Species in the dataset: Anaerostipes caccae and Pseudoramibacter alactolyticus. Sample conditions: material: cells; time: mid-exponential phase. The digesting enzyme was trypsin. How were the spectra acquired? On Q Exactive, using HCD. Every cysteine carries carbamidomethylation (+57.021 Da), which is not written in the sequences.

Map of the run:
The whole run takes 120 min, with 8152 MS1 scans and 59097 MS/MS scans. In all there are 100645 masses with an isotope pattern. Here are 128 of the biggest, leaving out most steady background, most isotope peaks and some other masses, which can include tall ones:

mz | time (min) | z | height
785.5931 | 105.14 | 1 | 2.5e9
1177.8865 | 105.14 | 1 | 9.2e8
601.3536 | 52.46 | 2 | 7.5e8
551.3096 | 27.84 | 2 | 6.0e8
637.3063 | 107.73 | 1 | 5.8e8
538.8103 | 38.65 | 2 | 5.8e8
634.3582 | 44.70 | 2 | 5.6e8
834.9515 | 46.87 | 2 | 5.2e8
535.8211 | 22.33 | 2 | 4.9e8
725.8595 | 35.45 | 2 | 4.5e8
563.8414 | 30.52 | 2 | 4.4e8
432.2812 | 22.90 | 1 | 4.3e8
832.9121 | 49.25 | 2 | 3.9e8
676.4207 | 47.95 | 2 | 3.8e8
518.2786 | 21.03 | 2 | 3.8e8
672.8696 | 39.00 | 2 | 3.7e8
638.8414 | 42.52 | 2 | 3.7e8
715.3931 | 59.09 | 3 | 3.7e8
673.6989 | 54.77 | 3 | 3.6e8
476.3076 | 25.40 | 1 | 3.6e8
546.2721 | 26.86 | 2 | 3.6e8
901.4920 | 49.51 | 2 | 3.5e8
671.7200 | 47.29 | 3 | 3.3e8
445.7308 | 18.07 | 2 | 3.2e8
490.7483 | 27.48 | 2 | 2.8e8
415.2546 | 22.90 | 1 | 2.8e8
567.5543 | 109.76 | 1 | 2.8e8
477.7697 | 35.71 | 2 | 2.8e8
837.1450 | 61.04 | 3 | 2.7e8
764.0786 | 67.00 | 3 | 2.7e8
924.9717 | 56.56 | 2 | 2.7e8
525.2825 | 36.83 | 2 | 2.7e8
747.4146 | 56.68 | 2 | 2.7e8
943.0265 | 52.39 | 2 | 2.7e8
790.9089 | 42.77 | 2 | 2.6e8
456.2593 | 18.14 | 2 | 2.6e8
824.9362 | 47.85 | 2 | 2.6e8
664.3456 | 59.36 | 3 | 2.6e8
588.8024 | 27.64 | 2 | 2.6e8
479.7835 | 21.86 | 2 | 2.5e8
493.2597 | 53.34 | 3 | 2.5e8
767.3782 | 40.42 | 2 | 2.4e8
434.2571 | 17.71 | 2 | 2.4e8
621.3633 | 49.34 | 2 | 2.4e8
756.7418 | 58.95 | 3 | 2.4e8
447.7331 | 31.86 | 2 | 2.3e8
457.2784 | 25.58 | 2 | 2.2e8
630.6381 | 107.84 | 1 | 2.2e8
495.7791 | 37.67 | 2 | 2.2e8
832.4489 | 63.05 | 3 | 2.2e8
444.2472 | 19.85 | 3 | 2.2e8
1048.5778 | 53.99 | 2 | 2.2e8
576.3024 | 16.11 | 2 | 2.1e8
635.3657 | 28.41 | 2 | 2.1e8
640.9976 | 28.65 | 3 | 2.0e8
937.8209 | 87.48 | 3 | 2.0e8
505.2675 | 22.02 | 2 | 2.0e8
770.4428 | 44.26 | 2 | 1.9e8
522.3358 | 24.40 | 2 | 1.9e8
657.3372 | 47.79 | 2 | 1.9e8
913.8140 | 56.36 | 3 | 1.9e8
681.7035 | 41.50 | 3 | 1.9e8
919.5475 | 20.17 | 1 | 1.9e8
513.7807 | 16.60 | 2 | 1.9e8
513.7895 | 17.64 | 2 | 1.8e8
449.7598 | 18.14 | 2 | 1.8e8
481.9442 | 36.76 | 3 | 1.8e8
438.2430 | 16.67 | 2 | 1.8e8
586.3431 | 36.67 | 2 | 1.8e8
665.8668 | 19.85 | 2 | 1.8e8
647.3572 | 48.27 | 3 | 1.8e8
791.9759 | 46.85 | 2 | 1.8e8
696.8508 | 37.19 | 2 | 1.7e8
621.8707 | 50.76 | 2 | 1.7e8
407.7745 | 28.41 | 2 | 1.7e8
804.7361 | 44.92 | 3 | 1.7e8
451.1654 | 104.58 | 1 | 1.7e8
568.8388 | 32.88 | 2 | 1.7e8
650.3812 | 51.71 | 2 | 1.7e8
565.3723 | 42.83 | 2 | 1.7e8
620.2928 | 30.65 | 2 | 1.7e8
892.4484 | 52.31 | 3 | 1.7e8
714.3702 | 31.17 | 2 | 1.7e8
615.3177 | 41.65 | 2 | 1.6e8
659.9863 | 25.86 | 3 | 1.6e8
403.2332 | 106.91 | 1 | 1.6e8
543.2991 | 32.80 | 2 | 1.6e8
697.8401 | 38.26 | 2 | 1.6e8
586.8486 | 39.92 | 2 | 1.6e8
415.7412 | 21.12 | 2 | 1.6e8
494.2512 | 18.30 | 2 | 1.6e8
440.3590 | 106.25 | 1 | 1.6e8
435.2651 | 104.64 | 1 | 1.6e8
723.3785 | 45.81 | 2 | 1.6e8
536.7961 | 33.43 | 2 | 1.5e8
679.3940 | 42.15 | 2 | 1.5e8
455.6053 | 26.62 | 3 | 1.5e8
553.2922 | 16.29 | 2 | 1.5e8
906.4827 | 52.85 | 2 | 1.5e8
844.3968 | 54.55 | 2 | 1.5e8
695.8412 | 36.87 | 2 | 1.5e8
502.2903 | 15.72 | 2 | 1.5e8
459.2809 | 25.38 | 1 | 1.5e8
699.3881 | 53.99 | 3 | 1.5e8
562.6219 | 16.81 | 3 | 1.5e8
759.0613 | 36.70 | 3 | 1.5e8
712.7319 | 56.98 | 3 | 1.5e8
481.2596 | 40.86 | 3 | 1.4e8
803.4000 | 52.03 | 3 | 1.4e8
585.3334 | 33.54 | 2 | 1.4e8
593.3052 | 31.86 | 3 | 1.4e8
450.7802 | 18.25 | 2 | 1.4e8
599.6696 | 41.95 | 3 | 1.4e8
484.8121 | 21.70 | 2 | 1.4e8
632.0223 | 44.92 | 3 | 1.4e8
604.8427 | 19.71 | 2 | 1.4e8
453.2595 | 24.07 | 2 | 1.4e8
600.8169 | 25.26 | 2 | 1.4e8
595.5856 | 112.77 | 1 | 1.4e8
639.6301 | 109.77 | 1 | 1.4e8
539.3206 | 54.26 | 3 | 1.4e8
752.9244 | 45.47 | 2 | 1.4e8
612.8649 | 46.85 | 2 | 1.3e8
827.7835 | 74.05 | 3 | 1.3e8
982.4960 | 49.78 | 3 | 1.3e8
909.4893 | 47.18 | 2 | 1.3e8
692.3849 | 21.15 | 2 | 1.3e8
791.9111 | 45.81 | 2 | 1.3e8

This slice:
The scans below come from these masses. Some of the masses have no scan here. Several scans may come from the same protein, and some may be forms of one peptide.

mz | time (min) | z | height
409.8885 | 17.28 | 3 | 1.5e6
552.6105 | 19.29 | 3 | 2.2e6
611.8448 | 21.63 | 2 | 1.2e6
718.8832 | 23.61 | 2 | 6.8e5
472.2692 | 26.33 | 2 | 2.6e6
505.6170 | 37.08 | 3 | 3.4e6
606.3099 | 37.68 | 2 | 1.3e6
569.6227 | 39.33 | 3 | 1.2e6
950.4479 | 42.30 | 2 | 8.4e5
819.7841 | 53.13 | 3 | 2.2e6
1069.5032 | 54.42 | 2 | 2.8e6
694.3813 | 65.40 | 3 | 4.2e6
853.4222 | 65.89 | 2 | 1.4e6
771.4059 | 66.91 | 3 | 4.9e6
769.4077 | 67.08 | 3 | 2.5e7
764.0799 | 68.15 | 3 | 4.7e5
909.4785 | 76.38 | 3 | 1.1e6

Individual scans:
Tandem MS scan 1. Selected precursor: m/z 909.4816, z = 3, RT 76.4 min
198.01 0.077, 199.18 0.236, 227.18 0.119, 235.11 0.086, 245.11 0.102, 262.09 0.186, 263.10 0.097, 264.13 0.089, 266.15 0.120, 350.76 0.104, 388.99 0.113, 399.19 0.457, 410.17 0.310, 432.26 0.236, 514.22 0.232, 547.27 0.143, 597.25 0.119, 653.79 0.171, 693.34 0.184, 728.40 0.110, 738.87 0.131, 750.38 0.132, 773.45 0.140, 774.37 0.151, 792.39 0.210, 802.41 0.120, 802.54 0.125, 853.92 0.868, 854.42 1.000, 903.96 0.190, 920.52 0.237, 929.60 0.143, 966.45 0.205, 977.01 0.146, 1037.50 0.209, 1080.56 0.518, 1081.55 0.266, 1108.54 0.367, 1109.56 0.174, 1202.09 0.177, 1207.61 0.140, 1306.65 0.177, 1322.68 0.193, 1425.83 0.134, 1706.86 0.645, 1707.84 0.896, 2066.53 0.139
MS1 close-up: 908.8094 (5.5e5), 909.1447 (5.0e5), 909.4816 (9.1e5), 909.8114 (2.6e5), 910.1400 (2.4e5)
Putative peptide: LLPSVDFFVPSAEEICFLIDKER isolated at M+2
Confidence: high, 90%
Also possible: -
Protein: Kinase, PfkB family (ANACAC_03118, B0MI06, Anaerostipes caccae)
What each peak is: 199.18 a2, 227.18 b2, 399.19 internal-PSVD, 410.17 internal-DFF, 432.26 y3, 514.22 internal-PSAEE, 547.27 y4, 773.45 y6, 853.92 y14++, 854.42 y14++ M+1, 920.52 y7, 977.01 y16++, 1080.56 y8, 1322.68 y10, 1706.86 y14

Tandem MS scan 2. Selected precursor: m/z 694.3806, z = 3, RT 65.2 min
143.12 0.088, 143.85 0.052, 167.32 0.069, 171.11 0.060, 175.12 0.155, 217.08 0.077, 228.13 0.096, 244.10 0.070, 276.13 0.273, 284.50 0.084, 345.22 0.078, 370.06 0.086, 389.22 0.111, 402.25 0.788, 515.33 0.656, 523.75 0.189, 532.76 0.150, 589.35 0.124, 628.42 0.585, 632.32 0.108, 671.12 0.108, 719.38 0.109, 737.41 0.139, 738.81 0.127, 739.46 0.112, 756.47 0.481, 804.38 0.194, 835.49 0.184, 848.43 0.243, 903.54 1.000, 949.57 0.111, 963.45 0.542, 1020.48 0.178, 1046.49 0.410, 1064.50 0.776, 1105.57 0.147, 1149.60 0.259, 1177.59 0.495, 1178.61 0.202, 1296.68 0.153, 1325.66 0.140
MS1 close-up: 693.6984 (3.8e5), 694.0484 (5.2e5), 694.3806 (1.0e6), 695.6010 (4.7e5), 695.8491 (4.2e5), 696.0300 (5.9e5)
Putative peptide: no peptide assigned

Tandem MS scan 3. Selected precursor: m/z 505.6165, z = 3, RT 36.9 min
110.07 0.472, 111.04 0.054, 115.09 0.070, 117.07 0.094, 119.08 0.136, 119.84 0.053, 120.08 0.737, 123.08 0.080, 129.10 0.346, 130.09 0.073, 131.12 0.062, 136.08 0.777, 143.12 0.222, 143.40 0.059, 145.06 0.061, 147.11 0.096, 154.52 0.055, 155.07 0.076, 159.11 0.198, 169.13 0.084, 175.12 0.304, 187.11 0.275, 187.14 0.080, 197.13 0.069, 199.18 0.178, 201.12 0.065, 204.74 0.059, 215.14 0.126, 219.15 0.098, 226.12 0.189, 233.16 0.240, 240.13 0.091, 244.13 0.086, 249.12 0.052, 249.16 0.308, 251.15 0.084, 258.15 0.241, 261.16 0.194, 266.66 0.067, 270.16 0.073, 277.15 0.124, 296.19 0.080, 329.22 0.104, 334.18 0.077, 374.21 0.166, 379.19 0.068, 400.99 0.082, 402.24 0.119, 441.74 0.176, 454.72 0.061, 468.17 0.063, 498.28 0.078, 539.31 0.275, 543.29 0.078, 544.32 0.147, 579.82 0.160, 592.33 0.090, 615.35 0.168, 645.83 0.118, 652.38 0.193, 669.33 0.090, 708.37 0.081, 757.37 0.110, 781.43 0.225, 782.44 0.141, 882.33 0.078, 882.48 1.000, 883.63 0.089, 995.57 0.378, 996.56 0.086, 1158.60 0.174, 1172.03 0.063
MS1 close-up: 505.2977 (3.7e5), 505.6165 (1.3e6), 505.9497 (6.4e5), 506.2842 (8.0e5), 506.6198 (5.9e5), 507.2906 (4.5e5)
Putative peptide: VSGIYITEIHNLR
Confidence: very high, 99%
Also possible: -
Protein: Type II secretion system protein G (ANACAC_03119, B0MI07, Anaerostipes caccae)
What each peak is: 110.07 imm H, 117.07 internal-SG-CO, 136.08 imm Y, 145.06 internal-SG, 159.11 a2, 175.12 y1, 187.11 b2, 187.14 internal-IT-CO, 197.13 internal-IT-H2O, 215.14 internal-IT, 226.12 b3-H2O, 240.13 internal-SGI-H2O, 244.13 b3, 249.16 internal-IY-CO, 251.15 internal-IH, 258.15 internal-SGI, 270.16 y4++, 277.15 internal-IY, 334.18 internal-GIY, 402.24 y3, 441.74 y7++, 498.28 y8++, 539.31 y4, 579.82 y9++, 615.35 b6-H2O, 652.38 y5, 708.37 y12++, 781.43 y6, 882.48 y7, 995.57 y8

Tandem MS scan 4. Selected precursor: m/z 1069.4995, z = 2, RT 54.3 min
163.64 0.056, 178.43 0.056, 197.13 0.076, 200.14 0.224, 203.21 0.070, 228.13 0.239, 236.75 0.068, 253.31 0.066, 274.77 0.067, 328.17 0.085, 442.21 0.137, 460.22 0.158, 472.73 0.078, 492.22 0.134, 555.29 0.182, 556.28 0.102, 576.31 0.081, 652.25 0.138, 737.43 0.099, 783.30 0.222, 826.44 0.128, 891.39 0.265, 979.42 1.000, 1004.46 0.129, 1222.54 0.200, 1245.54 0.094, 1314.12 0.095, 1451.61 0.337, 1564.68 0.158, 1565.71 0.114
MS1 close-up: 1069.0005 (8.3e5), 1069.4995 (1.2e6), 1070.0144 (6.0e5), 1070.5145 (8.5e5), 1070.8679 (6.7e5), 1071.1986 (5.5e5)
Putative peptide: no confident match

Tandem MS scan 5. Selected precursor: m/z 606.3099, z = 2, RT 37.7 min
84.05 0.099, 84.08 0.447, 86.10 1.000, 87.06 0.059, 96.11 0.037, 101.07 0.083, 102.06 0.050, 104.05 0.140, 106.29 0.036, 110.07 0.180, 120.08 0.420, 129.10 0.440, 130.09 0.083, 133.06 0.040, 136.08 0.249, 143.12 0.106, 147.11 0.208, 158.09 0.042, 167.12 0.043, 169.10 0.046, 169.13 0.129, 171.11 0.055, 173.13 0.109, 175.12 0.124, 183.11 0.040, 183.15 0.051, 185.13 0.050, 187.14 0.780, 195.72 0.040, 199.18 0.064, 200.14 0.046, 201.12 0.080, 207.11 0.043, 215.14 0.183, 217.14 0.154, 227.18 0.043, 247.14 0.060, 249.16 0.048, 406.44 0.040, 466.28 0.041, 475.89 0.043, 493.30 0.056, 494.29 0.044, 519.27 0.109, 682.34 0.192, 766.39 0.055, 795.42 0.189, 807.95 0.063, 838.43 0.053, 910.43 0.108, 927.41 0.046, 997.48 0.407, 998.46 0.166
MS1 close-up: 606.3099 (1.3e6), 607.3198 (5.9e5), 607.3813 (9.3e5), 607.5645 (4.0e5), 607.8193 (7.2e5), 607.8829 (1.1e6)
Putative peptide: TLSDLYACIR
Confidence: very high, 99%
Also possible: -
Protein: Triose-phosphate isomerase (tpiA, B0MAV9, Anaerostipes caccae)
What each peak is: 86.10 imm L/I, 136.08 imm Y, 158.09 y1-NH3, 173.13 internal-LS-CO, 175.12 y1, 183.11 internal-LS-H2O, 187.14 a2, 201.12 internal-LS, 215.14 b2, 519.27 y4, 682.34 y5, 795.42 y6, 910.43 y7, 997.48 y8

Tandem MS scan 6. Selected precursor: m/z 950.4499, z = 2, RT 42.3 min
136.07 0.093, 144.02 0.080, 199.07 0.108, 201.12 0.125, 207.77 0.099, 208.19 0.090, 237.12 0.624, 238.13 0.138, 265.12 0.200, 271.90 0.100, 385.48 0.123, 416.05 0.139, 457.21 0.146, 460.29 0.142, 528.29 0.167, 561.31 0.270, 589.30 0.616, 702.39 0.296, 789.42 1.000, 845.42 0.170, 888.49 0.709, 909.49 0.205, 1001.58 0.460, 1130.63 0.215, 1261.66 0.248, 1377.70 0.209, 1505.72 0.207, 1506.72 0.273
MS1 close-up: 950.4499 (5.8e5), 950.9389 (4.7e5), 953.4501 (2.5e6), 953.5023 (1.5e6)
Putative peptide: TYEEDMEIVSLGGNVSR isolated at M+1
Confidence: very high, 99%
Also possible: -
Protein: PPC domain-containing protein (ANACAC_02737, B0MGL9, Anaerostipes caccae)
What each peak is: 136.07 imm Y, 201.12 internal-SL, 237.12 a2, 265.12 b2, 589.30 y6, 702.39 y7, 789.42 y8, 888.49 y9, 1001.58 y10, 1261.66 y12, 1505.72 y14, 1506.72 y14 M+1

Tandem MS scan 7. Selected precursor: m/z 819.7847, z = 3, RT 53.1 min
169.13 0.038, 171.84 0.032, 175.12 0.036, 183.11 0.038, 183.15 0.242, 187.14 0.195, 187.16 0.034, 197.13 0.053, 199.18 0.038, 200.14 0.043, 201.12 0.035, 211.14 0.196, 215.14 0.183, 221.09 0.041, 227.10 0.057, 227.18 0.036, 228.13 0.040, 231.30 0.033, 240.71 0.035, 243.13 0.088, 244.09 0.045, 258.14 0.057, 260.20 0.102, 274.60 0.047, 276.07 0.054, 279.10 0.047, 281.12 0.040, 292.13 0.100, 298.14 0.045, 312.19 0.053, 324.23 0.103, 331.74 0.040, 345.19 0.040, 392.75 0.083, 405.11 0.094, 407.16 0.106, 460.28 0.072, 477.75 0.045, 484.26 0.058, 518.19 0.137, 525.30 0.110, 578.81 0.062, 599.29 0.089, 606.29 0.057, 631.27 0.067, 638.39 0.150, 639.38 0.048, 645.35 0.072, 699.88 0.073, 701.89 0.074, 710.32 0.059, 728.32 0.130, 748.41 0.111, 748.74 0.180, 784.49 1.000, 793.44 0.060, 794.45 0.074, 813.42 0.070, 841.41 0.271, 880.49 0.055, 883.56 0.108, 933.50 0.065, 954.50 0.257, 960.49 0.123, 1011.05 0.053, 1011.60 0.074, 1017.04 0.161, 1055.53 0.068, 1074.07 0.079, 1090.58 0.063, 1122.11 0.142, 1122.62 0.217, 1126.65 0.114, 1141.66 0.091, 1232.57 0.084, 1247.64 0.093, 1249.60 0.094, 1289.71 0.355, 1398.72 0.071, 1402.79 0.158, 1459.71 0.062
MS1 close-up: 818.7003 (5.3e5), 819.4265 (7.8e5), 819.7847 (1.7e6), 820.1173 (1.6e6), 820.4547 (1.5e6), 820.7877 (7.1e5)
Putative peptide: ITPLLCDELIYDQVPVKAEIK
Confidence: very high, 99%
Also possible: -
Protein: Type II secretion system protein G (ANACAC_03119, B0MI07, Anaerostipes caccae)
What each peak is: 183.15 internal-PL-CO, 187.14 a2, 197.13 b2-H2O, 199.18 internal-LL-CO, 200.14 internal-KA, 211.14 internal-PL, 215.14 b2, 227.18 internal-LL, 228.13 internal-QV, 243.13 internal-EL, 244.09 internal-DQ, 260.20 y2, 276.07 internal-CD, 279.10 internal-YD, 312.19 b3, 324.23 internal-PLL, 392.75 y7++, 405.11 internal-CDE, 407.16 internal-YDQ, 460.28 y4, 518.19 internal-LCDE, 525.30 internal-PVKAE, 599.29 internal-PLLCD, 638.39 internal-PVKAEI, 645.35 y11++, 701.89 y12++, 748.41 y19+++, 748.74 y19+++ M+1, 784.49 y7, 813.42 b7, 880.49 y15++, 883.56 y8, 960.49 y16++, 1011.60 y9, 1017.04 y17++, 1055.53 b9, 1090.58 b19-H2O++, 1122.11 y19++, 1122.62 y19++ M+1, 1126.65 y10, 1289.71 y11, 1402.79 y12

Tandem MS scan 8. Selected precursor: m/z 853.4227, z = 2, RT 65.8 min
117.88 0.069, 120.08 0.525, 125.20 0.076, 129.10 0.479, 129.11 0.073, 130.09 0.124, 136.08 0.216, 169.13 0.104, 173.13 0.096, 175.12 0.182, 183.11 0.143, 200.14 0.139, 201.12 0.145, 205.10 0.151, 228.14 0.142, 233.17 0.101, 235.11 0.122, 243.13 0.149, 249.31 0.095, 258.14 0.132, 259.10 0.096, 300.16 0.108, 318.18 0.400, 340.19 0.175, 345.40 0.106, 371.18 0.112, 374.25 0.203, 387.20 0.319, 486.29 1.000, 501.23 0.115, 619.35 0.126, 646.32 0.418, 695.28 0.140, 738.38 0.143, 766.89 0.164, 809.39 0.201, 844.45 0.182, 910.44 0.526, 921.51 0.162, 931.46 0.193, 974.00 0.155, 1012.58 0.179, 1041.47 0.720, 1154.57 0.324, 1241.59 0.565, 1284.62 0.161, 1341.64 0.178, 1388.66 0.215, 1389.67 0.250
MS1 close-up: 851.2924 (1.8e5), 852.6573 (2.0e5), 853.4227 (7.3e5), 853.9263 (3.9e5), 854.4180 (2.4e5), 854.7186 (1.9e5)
Putative peptide: FGIFSLMTYCPLEK
Confidence: very high, 99%
Also possible: -
Protein: Transcriptional regulator, DeoR family (ANACAC_00422, B0MA48, Anaerostipes caccae)
What each peak is: 120.08 imm F, 129.10 y1-H2O, 130.09 y1-NH3, 136.08 imm Y, 173.13 internal-SL-CO, 183.11 internal-SL-H2O, 201.12 internal-SL, 205.10 b2, 235.11 internal-FS, 243.13 internal-LE, 258.14 y2-H2O, 318.18 b3, 340.19 internal-PLE, 371.18 internal-CPL, 486.29 y4, 646.32 y5, 809.39 y6, 910.44 y7, 1041.47 y8, 1154.57 y9, 1241.59 y10, 1388.66 y11, 1389.67 y11 M+1

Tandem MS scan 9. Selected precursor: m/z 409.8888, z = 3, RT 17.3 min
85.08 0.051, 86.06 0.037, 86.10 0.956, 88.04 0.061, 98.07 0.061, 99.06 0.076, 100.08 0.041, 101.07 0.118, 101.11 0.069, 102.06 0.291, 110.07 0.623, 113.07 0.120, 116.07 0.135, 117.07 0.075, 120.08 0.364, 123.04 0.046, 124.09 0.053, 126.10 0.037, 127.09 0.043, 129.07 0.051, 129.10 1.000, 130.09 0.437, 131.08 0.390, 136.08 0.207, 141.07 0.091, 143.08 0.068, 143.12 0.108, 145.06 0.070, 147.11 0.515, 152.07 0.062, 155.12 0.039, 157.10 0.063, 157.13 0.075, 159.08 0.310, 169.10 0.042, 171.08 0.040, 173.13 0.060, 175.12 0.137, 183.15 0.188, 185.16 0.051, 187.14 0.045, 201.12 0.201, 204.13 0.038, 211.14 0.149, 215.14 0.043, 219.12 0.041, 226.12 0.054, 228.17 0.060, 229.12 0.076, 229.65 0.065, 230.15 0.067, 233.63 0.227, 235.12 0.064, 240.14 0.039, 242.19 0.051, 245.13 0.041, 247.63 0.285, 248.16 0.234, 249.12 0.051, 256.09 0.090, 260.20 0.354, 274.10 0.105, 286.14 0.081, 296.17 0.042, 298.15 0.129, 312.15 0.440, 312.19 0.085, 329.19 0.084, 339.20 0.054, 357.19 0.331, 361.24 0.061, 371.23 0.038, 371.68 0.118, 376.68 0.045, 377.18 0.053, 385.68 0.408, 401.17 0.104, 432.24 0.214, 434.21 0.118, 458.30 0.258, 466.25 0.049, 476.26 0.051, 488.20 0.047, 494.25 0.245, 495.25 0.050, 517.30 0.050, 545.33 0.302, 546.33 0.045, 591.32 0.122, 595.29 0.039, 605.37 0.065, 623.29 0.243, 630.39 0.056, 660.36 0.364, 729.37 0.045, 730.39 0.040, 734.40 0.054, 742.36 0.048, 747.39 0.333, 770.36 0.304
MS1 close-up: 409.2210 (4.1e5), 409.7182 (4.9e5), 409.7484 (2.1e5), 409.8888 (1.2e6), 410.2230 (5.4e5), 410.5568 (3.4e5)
Putative peptide: RAEHEFPLTK
Confidence: very high, 99%
Also possible: -
Protein: Adenylate cyclase (ANACAC_02121, B0MFM2, Anaerostipes caccae)
What each peak is: 86.10 imm L/I, 101.11 imm K, 102.06 imm E, 110.07 imm H, 116.07 y2-NH3++, 120.08 imm F, 129.10 y1-H2O, 130.09 y1-NH3, 147.11 y1, 183.15 internal-PL-CO, 187.14 internal-LT-CO, 211.14 internal-PL, 215.14 internal-LT, 229.65 y4++, 230.15 y2-H2O, 245.13 internal-FP, 247.63 b4++, 248.16 y2, 312.15 b5++, 312.19 internal-PLT, 329.19 a3, 357.19 b3, 361.24 y3, 376.68 b6-H2O++, 385.68 b6++, 434.21 b7++, 458.30 y4, 494.25 b4, 595.29 a5, 605.37 y5, 623.29 b5, 742.36 a6, 770.36 b6

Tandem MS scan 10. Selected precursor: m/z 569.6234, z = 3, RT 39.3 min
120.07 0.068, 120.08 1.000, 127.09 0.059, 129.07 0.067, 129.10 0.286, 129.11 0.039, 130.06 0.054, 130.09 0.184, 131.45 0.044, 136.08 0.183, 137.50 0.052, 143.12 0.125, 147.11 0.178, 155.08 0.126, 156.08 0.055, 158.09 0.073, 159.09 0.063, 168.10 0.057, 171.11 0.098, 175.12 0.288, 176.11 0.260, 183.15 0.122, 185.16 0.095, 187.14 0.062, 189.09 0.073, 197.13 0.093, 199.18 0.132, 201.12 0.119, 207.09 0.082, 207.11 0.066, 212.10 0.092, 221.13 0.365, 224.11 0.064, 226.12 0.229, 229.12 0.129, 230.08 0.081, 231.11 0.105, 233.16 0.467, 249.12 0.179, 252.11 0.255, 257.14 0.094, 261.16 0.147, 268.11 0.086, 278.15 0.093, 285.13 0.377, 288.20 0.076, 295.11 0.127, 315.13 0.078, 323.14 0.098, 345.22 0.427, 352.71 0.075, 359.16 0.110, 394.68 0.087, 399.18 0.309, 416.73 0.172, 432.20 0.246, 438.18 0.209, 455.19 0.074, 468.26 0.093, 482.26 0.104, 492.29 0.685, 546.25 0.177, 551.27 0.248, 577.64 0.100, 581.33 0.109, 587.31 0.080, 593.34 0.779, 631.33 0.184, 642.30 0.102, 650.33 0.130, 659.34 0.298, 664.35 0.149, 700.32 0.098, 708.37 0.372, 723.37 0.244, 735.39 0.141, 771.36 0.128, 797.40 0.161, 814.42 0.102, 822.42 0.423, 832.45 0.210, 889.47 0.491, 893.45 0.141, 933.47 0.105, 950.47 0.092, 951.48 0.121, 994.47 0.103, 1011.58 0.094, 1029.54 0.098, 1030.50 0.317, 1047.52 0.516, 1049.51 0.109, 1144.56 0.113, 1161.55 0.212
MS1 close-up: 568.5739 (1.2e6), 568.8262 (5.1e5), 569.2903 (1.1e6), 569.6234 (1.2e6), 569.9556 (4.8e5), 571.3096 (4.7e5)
Putative peptide: IFFHNPGANDTFGLR isolated at M+1
Confidence: very high, 99%
Also possible: -
Protein: Kinase, PfkB family (ANACAC_03118, B0MI06, Anaerostipes caccae)
What each peak is: 120.08 imm F, 158.09 y1-NH3, 175.12 y1, 226.12 internal-PGA, 233.16 a2, 261.16 b2, 288.20 y2, 345.22 y3, 399.18 internal-FHN, 432.20 internal-FFH, 492.29 y4, 546.25 internal-FFHN, 593.34 y5, 631.33 a5, 642.30 b5-NH3, 659.34 b5, 708.37 y6, 822.42 y7, 893.45 y8, 950.47 y9, 951.48 y9 M+1, 1030.50 y10-NH3, 1047.52 y10

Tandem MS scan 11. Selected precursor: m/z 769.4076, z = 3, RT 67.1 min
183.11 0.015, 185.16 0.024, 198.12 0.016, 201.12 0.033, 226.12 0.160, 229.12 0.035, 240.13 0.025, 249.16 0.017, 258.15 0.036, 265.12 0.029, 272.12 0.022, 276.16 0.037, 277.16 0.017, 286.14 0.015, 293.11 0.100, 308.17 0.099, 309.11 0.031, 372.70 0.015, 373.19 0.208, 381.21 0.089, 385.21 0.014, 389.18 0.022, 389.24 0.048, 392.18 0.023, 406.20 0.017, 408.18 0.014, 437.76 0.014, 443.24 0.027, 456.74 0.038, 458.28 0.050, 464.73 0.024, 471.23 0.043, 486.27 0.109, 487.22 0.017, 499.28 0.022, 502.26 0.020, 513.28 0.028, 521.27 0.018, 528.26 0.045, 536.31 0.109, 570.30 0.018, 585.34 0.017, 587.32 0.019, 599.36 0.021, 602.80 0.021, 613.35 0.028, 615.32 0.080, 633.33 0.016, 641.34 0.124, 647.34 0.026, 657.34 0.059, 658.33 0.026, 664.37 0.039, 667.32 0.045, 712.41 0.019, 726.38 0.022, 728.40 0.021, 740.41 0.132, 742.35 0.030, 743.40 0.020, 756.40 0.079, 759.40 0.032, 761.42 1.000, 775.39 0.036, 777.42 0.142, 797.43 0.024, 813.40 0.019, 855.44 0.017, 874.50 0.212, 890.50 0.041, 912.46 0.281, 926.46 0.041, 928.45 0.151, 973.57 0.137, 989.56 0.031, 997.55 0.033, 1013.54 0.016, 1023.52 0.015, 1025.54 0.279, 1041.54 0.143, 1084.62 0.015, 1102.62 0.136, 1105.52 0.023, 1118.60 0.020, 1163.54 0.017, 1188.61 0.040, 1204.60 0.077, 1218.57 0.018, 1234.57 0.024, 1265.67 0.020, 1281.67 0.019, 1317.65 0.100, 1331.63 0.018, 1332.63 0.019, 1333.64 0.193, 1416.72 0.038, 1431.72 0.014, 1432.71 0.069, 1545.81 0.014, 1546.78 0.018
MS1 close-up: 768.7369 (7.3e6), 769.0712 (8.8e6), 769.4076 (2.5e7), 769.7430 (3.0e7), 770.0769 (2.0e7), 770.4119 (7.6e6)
Putative peptide: unidentified

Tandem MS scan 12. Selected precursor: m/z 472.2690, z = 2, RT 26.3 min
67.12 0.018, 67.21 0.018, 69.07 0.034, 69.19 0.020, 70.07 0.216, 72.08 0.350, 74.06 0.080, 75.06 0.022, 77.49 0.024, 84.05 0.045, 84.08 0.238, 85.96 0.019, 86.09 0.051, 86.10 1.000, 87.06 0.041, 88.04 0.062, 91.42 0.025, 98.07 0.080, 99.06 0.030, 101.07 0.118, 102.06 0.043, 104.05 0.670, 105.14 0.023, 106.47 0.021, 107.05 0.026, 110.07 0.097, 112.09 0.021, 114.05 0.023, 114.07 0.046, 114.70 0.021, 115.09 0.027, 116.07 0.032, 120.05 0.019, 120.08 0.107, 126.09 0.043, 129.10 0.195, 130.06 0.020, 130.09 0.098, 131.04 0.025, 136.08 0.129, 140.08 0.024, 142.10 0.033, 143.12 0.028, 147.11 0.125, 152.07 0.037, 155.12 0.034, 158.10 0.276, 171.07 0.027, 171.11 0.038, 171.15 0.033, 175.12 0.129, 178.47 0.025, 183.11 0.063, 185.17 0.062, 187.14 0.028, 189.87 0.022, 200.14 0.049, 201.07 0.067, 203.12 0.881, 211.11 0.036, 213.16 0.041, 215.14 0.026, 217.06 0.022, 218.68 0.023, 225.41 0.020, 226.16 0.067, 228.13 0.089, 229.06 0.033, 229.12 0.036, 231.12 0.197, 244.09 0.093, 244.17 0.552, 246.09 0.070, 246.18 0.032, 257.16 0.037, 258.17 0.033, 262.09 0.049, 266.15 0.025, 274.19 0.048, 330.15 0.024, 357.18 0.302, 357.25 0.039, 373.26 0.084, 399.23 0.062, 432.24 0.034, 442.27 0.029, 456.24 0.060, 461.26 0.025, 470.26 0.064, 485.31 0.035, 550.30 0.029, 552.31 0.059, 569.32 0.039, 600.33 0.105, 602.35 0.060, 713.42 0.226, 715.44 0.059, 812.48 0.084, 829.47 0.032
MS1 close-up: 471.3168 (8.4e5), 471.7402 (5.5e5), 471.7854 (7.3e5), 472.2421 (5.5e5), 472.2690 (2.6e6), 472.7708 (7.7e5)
Putative peptide: MVIDQIPK
Confidence: very high, 99%
Also possible: -
Protein: Type II secretion system protein G (ANACAC_03119, B0MI07, Anaerostipes caccae)
What each peak is: 70.07 imm P, 72.08 imm V, 84.05 imm Q-NH3, 84.08 imm K-NH3, 86.10 imm L/I, 88.04 imm D, 101.07 imm Q, 104.05 imm M, 129.10 y1-H2O, 130.09 y1-NH3, 147.11 y1, 185.17 internal-VI-CO, 203.12 a2, 213.16 internal-VI, 226.16 y2-H2O, 229.12 internal-ID, 231.12 b2, 244.09 internal-DQ, 244.17 y2, 357.18 internal-IDQ, 357.25 y3, 456.24 internal-VIDQ, 470.26 internal-IDQI, 485.31 y4, 600.33 y5, 713.42 y6, 812.48 y7

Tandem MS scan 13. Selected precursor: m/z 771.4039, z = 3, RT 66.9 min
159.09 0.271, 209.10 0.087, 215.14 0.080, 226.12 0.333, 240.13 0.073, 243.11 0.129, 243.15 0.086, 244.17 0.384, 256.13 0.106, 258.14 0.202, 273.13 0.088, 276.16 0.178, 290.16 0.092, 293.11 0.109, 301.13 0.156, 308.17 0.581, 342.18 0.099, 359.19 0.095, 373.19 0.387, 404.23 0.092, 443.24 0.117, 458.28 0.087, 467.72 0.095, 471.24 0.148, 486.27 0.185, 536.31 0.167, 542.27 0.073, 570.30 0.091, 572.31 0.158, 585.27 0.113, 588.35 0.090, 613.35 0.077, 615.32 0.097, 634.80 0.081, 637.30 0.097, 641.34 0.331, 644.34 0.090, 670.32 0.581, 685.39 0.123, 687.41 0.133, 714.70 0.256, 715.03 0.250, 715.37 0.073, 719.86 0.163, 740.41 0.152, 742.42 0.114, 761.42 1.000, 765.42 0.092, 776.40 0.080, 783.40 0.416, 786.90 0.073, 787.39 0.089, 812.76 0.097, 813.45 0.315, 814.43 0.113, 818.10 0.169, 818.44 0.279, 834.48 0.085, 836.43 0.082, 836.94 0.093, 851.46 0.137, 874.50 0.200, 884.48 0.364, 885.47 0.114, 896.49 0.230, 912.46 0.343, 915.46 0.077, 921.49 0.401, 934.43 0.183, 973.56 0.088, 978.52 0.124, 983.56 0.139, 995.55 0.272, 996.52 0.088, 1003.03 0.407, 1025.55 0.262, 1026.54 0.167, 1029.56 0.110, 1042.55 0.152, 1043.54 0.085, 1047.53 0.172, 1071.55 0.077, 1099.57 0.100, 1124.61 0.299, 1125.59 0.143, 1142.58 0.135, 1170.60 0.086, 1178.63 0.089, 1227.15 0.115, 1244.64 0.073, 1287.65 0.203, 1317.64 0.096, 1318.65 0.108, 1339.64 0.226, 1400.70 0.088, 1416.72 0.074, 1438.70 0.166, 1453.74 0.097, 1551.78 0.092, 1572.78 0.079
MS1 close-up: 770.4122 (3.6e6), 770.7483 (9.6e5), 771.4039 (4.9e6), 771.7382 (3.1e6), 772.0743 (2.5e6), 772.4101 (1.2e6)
Putative peptide: none found

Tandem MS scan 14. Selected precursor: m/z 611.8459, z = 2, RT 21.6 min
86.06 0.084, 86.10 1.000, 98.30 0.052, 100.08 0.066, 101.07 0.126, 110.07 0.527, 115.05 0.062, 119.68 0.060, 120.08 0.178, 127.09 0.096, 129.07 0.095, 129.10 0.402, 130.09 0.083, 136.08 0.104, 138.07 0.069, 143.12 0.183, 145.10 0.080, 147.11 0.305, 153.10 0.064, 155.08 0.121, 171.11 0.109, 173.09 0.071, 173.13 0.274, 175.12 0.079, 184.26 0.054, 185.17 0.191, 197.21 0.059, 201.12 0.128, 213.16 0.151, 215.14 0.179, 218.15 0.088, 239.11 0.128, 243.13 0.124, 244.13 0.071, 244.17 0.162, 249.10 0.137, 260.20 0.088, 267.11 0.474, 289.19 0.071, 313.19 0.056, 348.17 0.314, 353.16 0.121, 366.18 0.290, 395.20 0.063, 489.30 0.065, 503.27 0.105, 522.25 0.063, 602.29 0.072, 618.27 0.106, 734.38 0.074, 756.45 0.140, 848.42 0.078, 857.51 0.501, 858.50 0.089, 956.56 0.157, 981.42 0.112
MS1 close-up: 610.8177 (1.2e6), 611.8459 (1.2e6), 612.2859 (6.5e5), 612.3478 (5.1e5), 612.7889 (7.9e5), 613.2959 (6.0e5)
Putative peptide: HEVPSLATQLK
Confidence: very high, 99%
Also possible: -
Protein: Arylsulfatase (ANACAC_01035, B0MBL4, Anaerostipes caccae)
What each peak is: 86.10 imm L/I, 101.07 imm Q, 110.07 imm H, 129.10 y1-H2O, 130.09 y1-NH3, 145.10 internal-AT-CO, 147.11 y1, 155.08 internal-AT-H2O, 173.09 internal-AT, 173.13 internal-SL-CO, 201.12 internal-SL, 239.11 a2, 249.10 b2-H2O, 260.20 y2, 267.11 b2, 348.17 b3-H2O, 366.18 b3, 489.30 y4, 734.38 b7, 857.51 y8, 956.56 y9

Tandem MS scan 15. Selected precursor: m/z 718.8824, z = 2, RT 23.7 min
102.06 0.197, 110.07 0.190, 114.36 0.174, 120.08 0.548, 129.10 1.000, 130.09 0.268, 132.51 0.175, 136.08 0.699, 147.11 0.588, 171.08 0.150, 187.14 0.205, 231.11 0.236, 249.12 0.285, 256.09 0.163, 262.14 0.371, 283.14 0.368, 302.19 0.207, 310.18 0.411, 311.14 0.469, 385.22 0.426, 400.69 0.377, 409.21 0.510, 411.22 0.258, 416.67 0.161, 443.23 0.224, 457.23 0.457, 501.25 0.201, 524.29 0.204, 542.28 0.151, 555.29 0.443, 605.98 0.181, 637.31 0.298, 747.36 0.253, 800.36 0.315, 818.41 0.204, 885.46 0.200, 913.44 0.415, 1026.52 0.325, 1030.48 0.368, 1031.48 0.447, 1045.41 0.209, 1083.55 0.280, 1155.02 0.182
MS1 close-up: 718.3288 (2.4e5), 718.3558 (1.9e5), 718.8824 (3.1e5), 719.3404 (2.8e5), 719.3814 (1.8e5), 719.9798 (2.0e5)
Putative peptide: RLDHDYILTYK
Confidence: very high, 99%
Also possible: -
Protein: Adenylate cyclase (ANACAC_02121, B0MFM2, Anaerostipes caccae)
What each peak is: 110.07 imm H, 129.10 y1-H2O, 130.09 y1-NH3, 136.08 imm Y, 147.11 y1, 310.18 y2, 385.22 b3, 400.69 b6++, 411.22 y3, 457.23 b7++, 555.29 b9-H2O++, 637.31 b5, 800.36 b6, 885.46 a7, 913.44 b7, 1026.52 b8

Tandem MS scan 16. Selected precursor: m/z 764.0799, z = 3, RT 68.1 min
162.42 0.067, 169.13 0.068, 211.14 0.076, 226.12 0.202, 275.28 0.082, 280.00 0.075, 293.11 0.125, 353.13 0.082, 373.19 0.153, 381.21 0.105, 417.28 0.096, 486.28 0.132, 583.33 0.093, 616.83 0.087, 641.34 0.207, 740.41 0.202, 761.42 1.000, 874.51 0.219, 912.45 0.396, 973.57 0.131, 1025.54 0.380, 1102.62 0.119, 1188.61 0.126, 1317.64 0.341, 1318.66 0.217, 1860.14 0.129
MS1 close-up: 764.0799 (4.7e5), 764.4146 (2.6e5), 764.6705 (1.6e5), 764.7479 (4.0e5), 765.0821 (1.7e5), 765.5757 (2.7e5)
Putative peptide: VAHYGLVGDLYEVIPQFIEK
Confidence: high, 90%
Also possible: -
Protein: Electron transfer flavoprotein FAD-binding domain protein (etfA, B0MCR0, Anaerostipes caccae)
What each peak is: 211.14 internal-IP, 226.12 internal-PQ, 293.11 internal-YE, 373.19 internal-PQF, 381.21 y6++, 641.34 b6, 740.41 b7, 761.42 y6, 874.51 y7, 912.45 b9, 973.57 y8, 1025.54 b10, 1102.62 y9, 1188.61 b11, 1317.64 b12

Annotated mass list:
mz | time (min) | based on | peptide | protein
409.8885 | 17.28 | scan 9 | RAEHEFPLTK | Adenylate cyclase (B0MFM2)
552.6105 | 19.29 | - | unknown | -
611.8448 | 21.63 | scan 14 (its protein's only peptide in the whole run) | HEVPSLATQLK | Arylsulfatase (B0MBL4) (rests on one peptide)
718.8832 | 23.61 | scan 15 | RLDHDYILTYK | Adenylate cyclase (B0MFM2)
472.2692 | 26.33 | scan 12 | MVIDQIPK | Type II secretion system protein G (B0MI07)
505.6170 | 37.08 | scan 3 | VSGIYITEIHNLR | Type II secretion system protein G (B0MI07)
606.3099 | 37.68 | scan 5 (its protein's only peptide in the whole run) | TLSDLYACIR | tpiA (rests on one peptide)
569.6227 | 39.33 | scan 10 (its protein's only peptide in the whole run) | IFFHNPGANDTFGLR isolated at M+1 | Kinase, PfkB family (B0MI06) (rests on one peptide)
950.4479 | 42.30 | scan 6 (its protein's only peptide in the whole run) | TYEEDMEIVSLGGNVSR isolated at M+1 | PPC domain-containing protein (B0MGL9) (rests on one peptide)
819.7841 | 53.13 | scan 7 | ITPLLCDELIYDQVPVKAEIK | Type II secretion system protein G (B0MI07)
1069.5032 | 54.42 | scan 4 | unknown | -
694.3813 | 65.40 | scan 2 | unknown | -
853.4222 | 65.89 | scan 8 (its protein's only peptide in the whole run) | FGIFSLMTYCPLEK | Transcriptional regulator, DeoR family (B0MA48) (rests on one peptide)
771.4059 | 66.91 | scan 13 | unknown | -
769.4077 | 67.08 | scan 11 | unknown | -
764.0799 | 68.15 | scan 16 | VAHYGLVGDLYEVIPQFIEK | etfA
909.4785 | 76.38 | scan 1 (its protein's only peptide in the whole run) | LLPSVDFFVPSAEEICFLIDKER isolated at M+2 | Kinase, PfkB family (B0MI06) (rests on one peptide)

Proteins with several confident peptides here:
- Scans 1 and 10: 2 peptides of Kinase, PfkB family (ANACAC_03118, B0MI06, Anaerostipes caccae). These scans cover residues 115-129 and 199-221 of its 365 residues.
- Scans 3, 7 and 12: 3 peptides of Type II secretion system protein G (ANACAC_03119, B0MI07, Anaerostipes caccae). These scans cover residues 66-73, 91-111 and 114-126 of its 156 residues.
- Scans 9 and 15: 2 peptides of Adenylate cyclase (ANACAC_02121, B0MFM2, Anaerostipes caccae). These scans cover residues 72-82 and 89-98 of its 180 residues.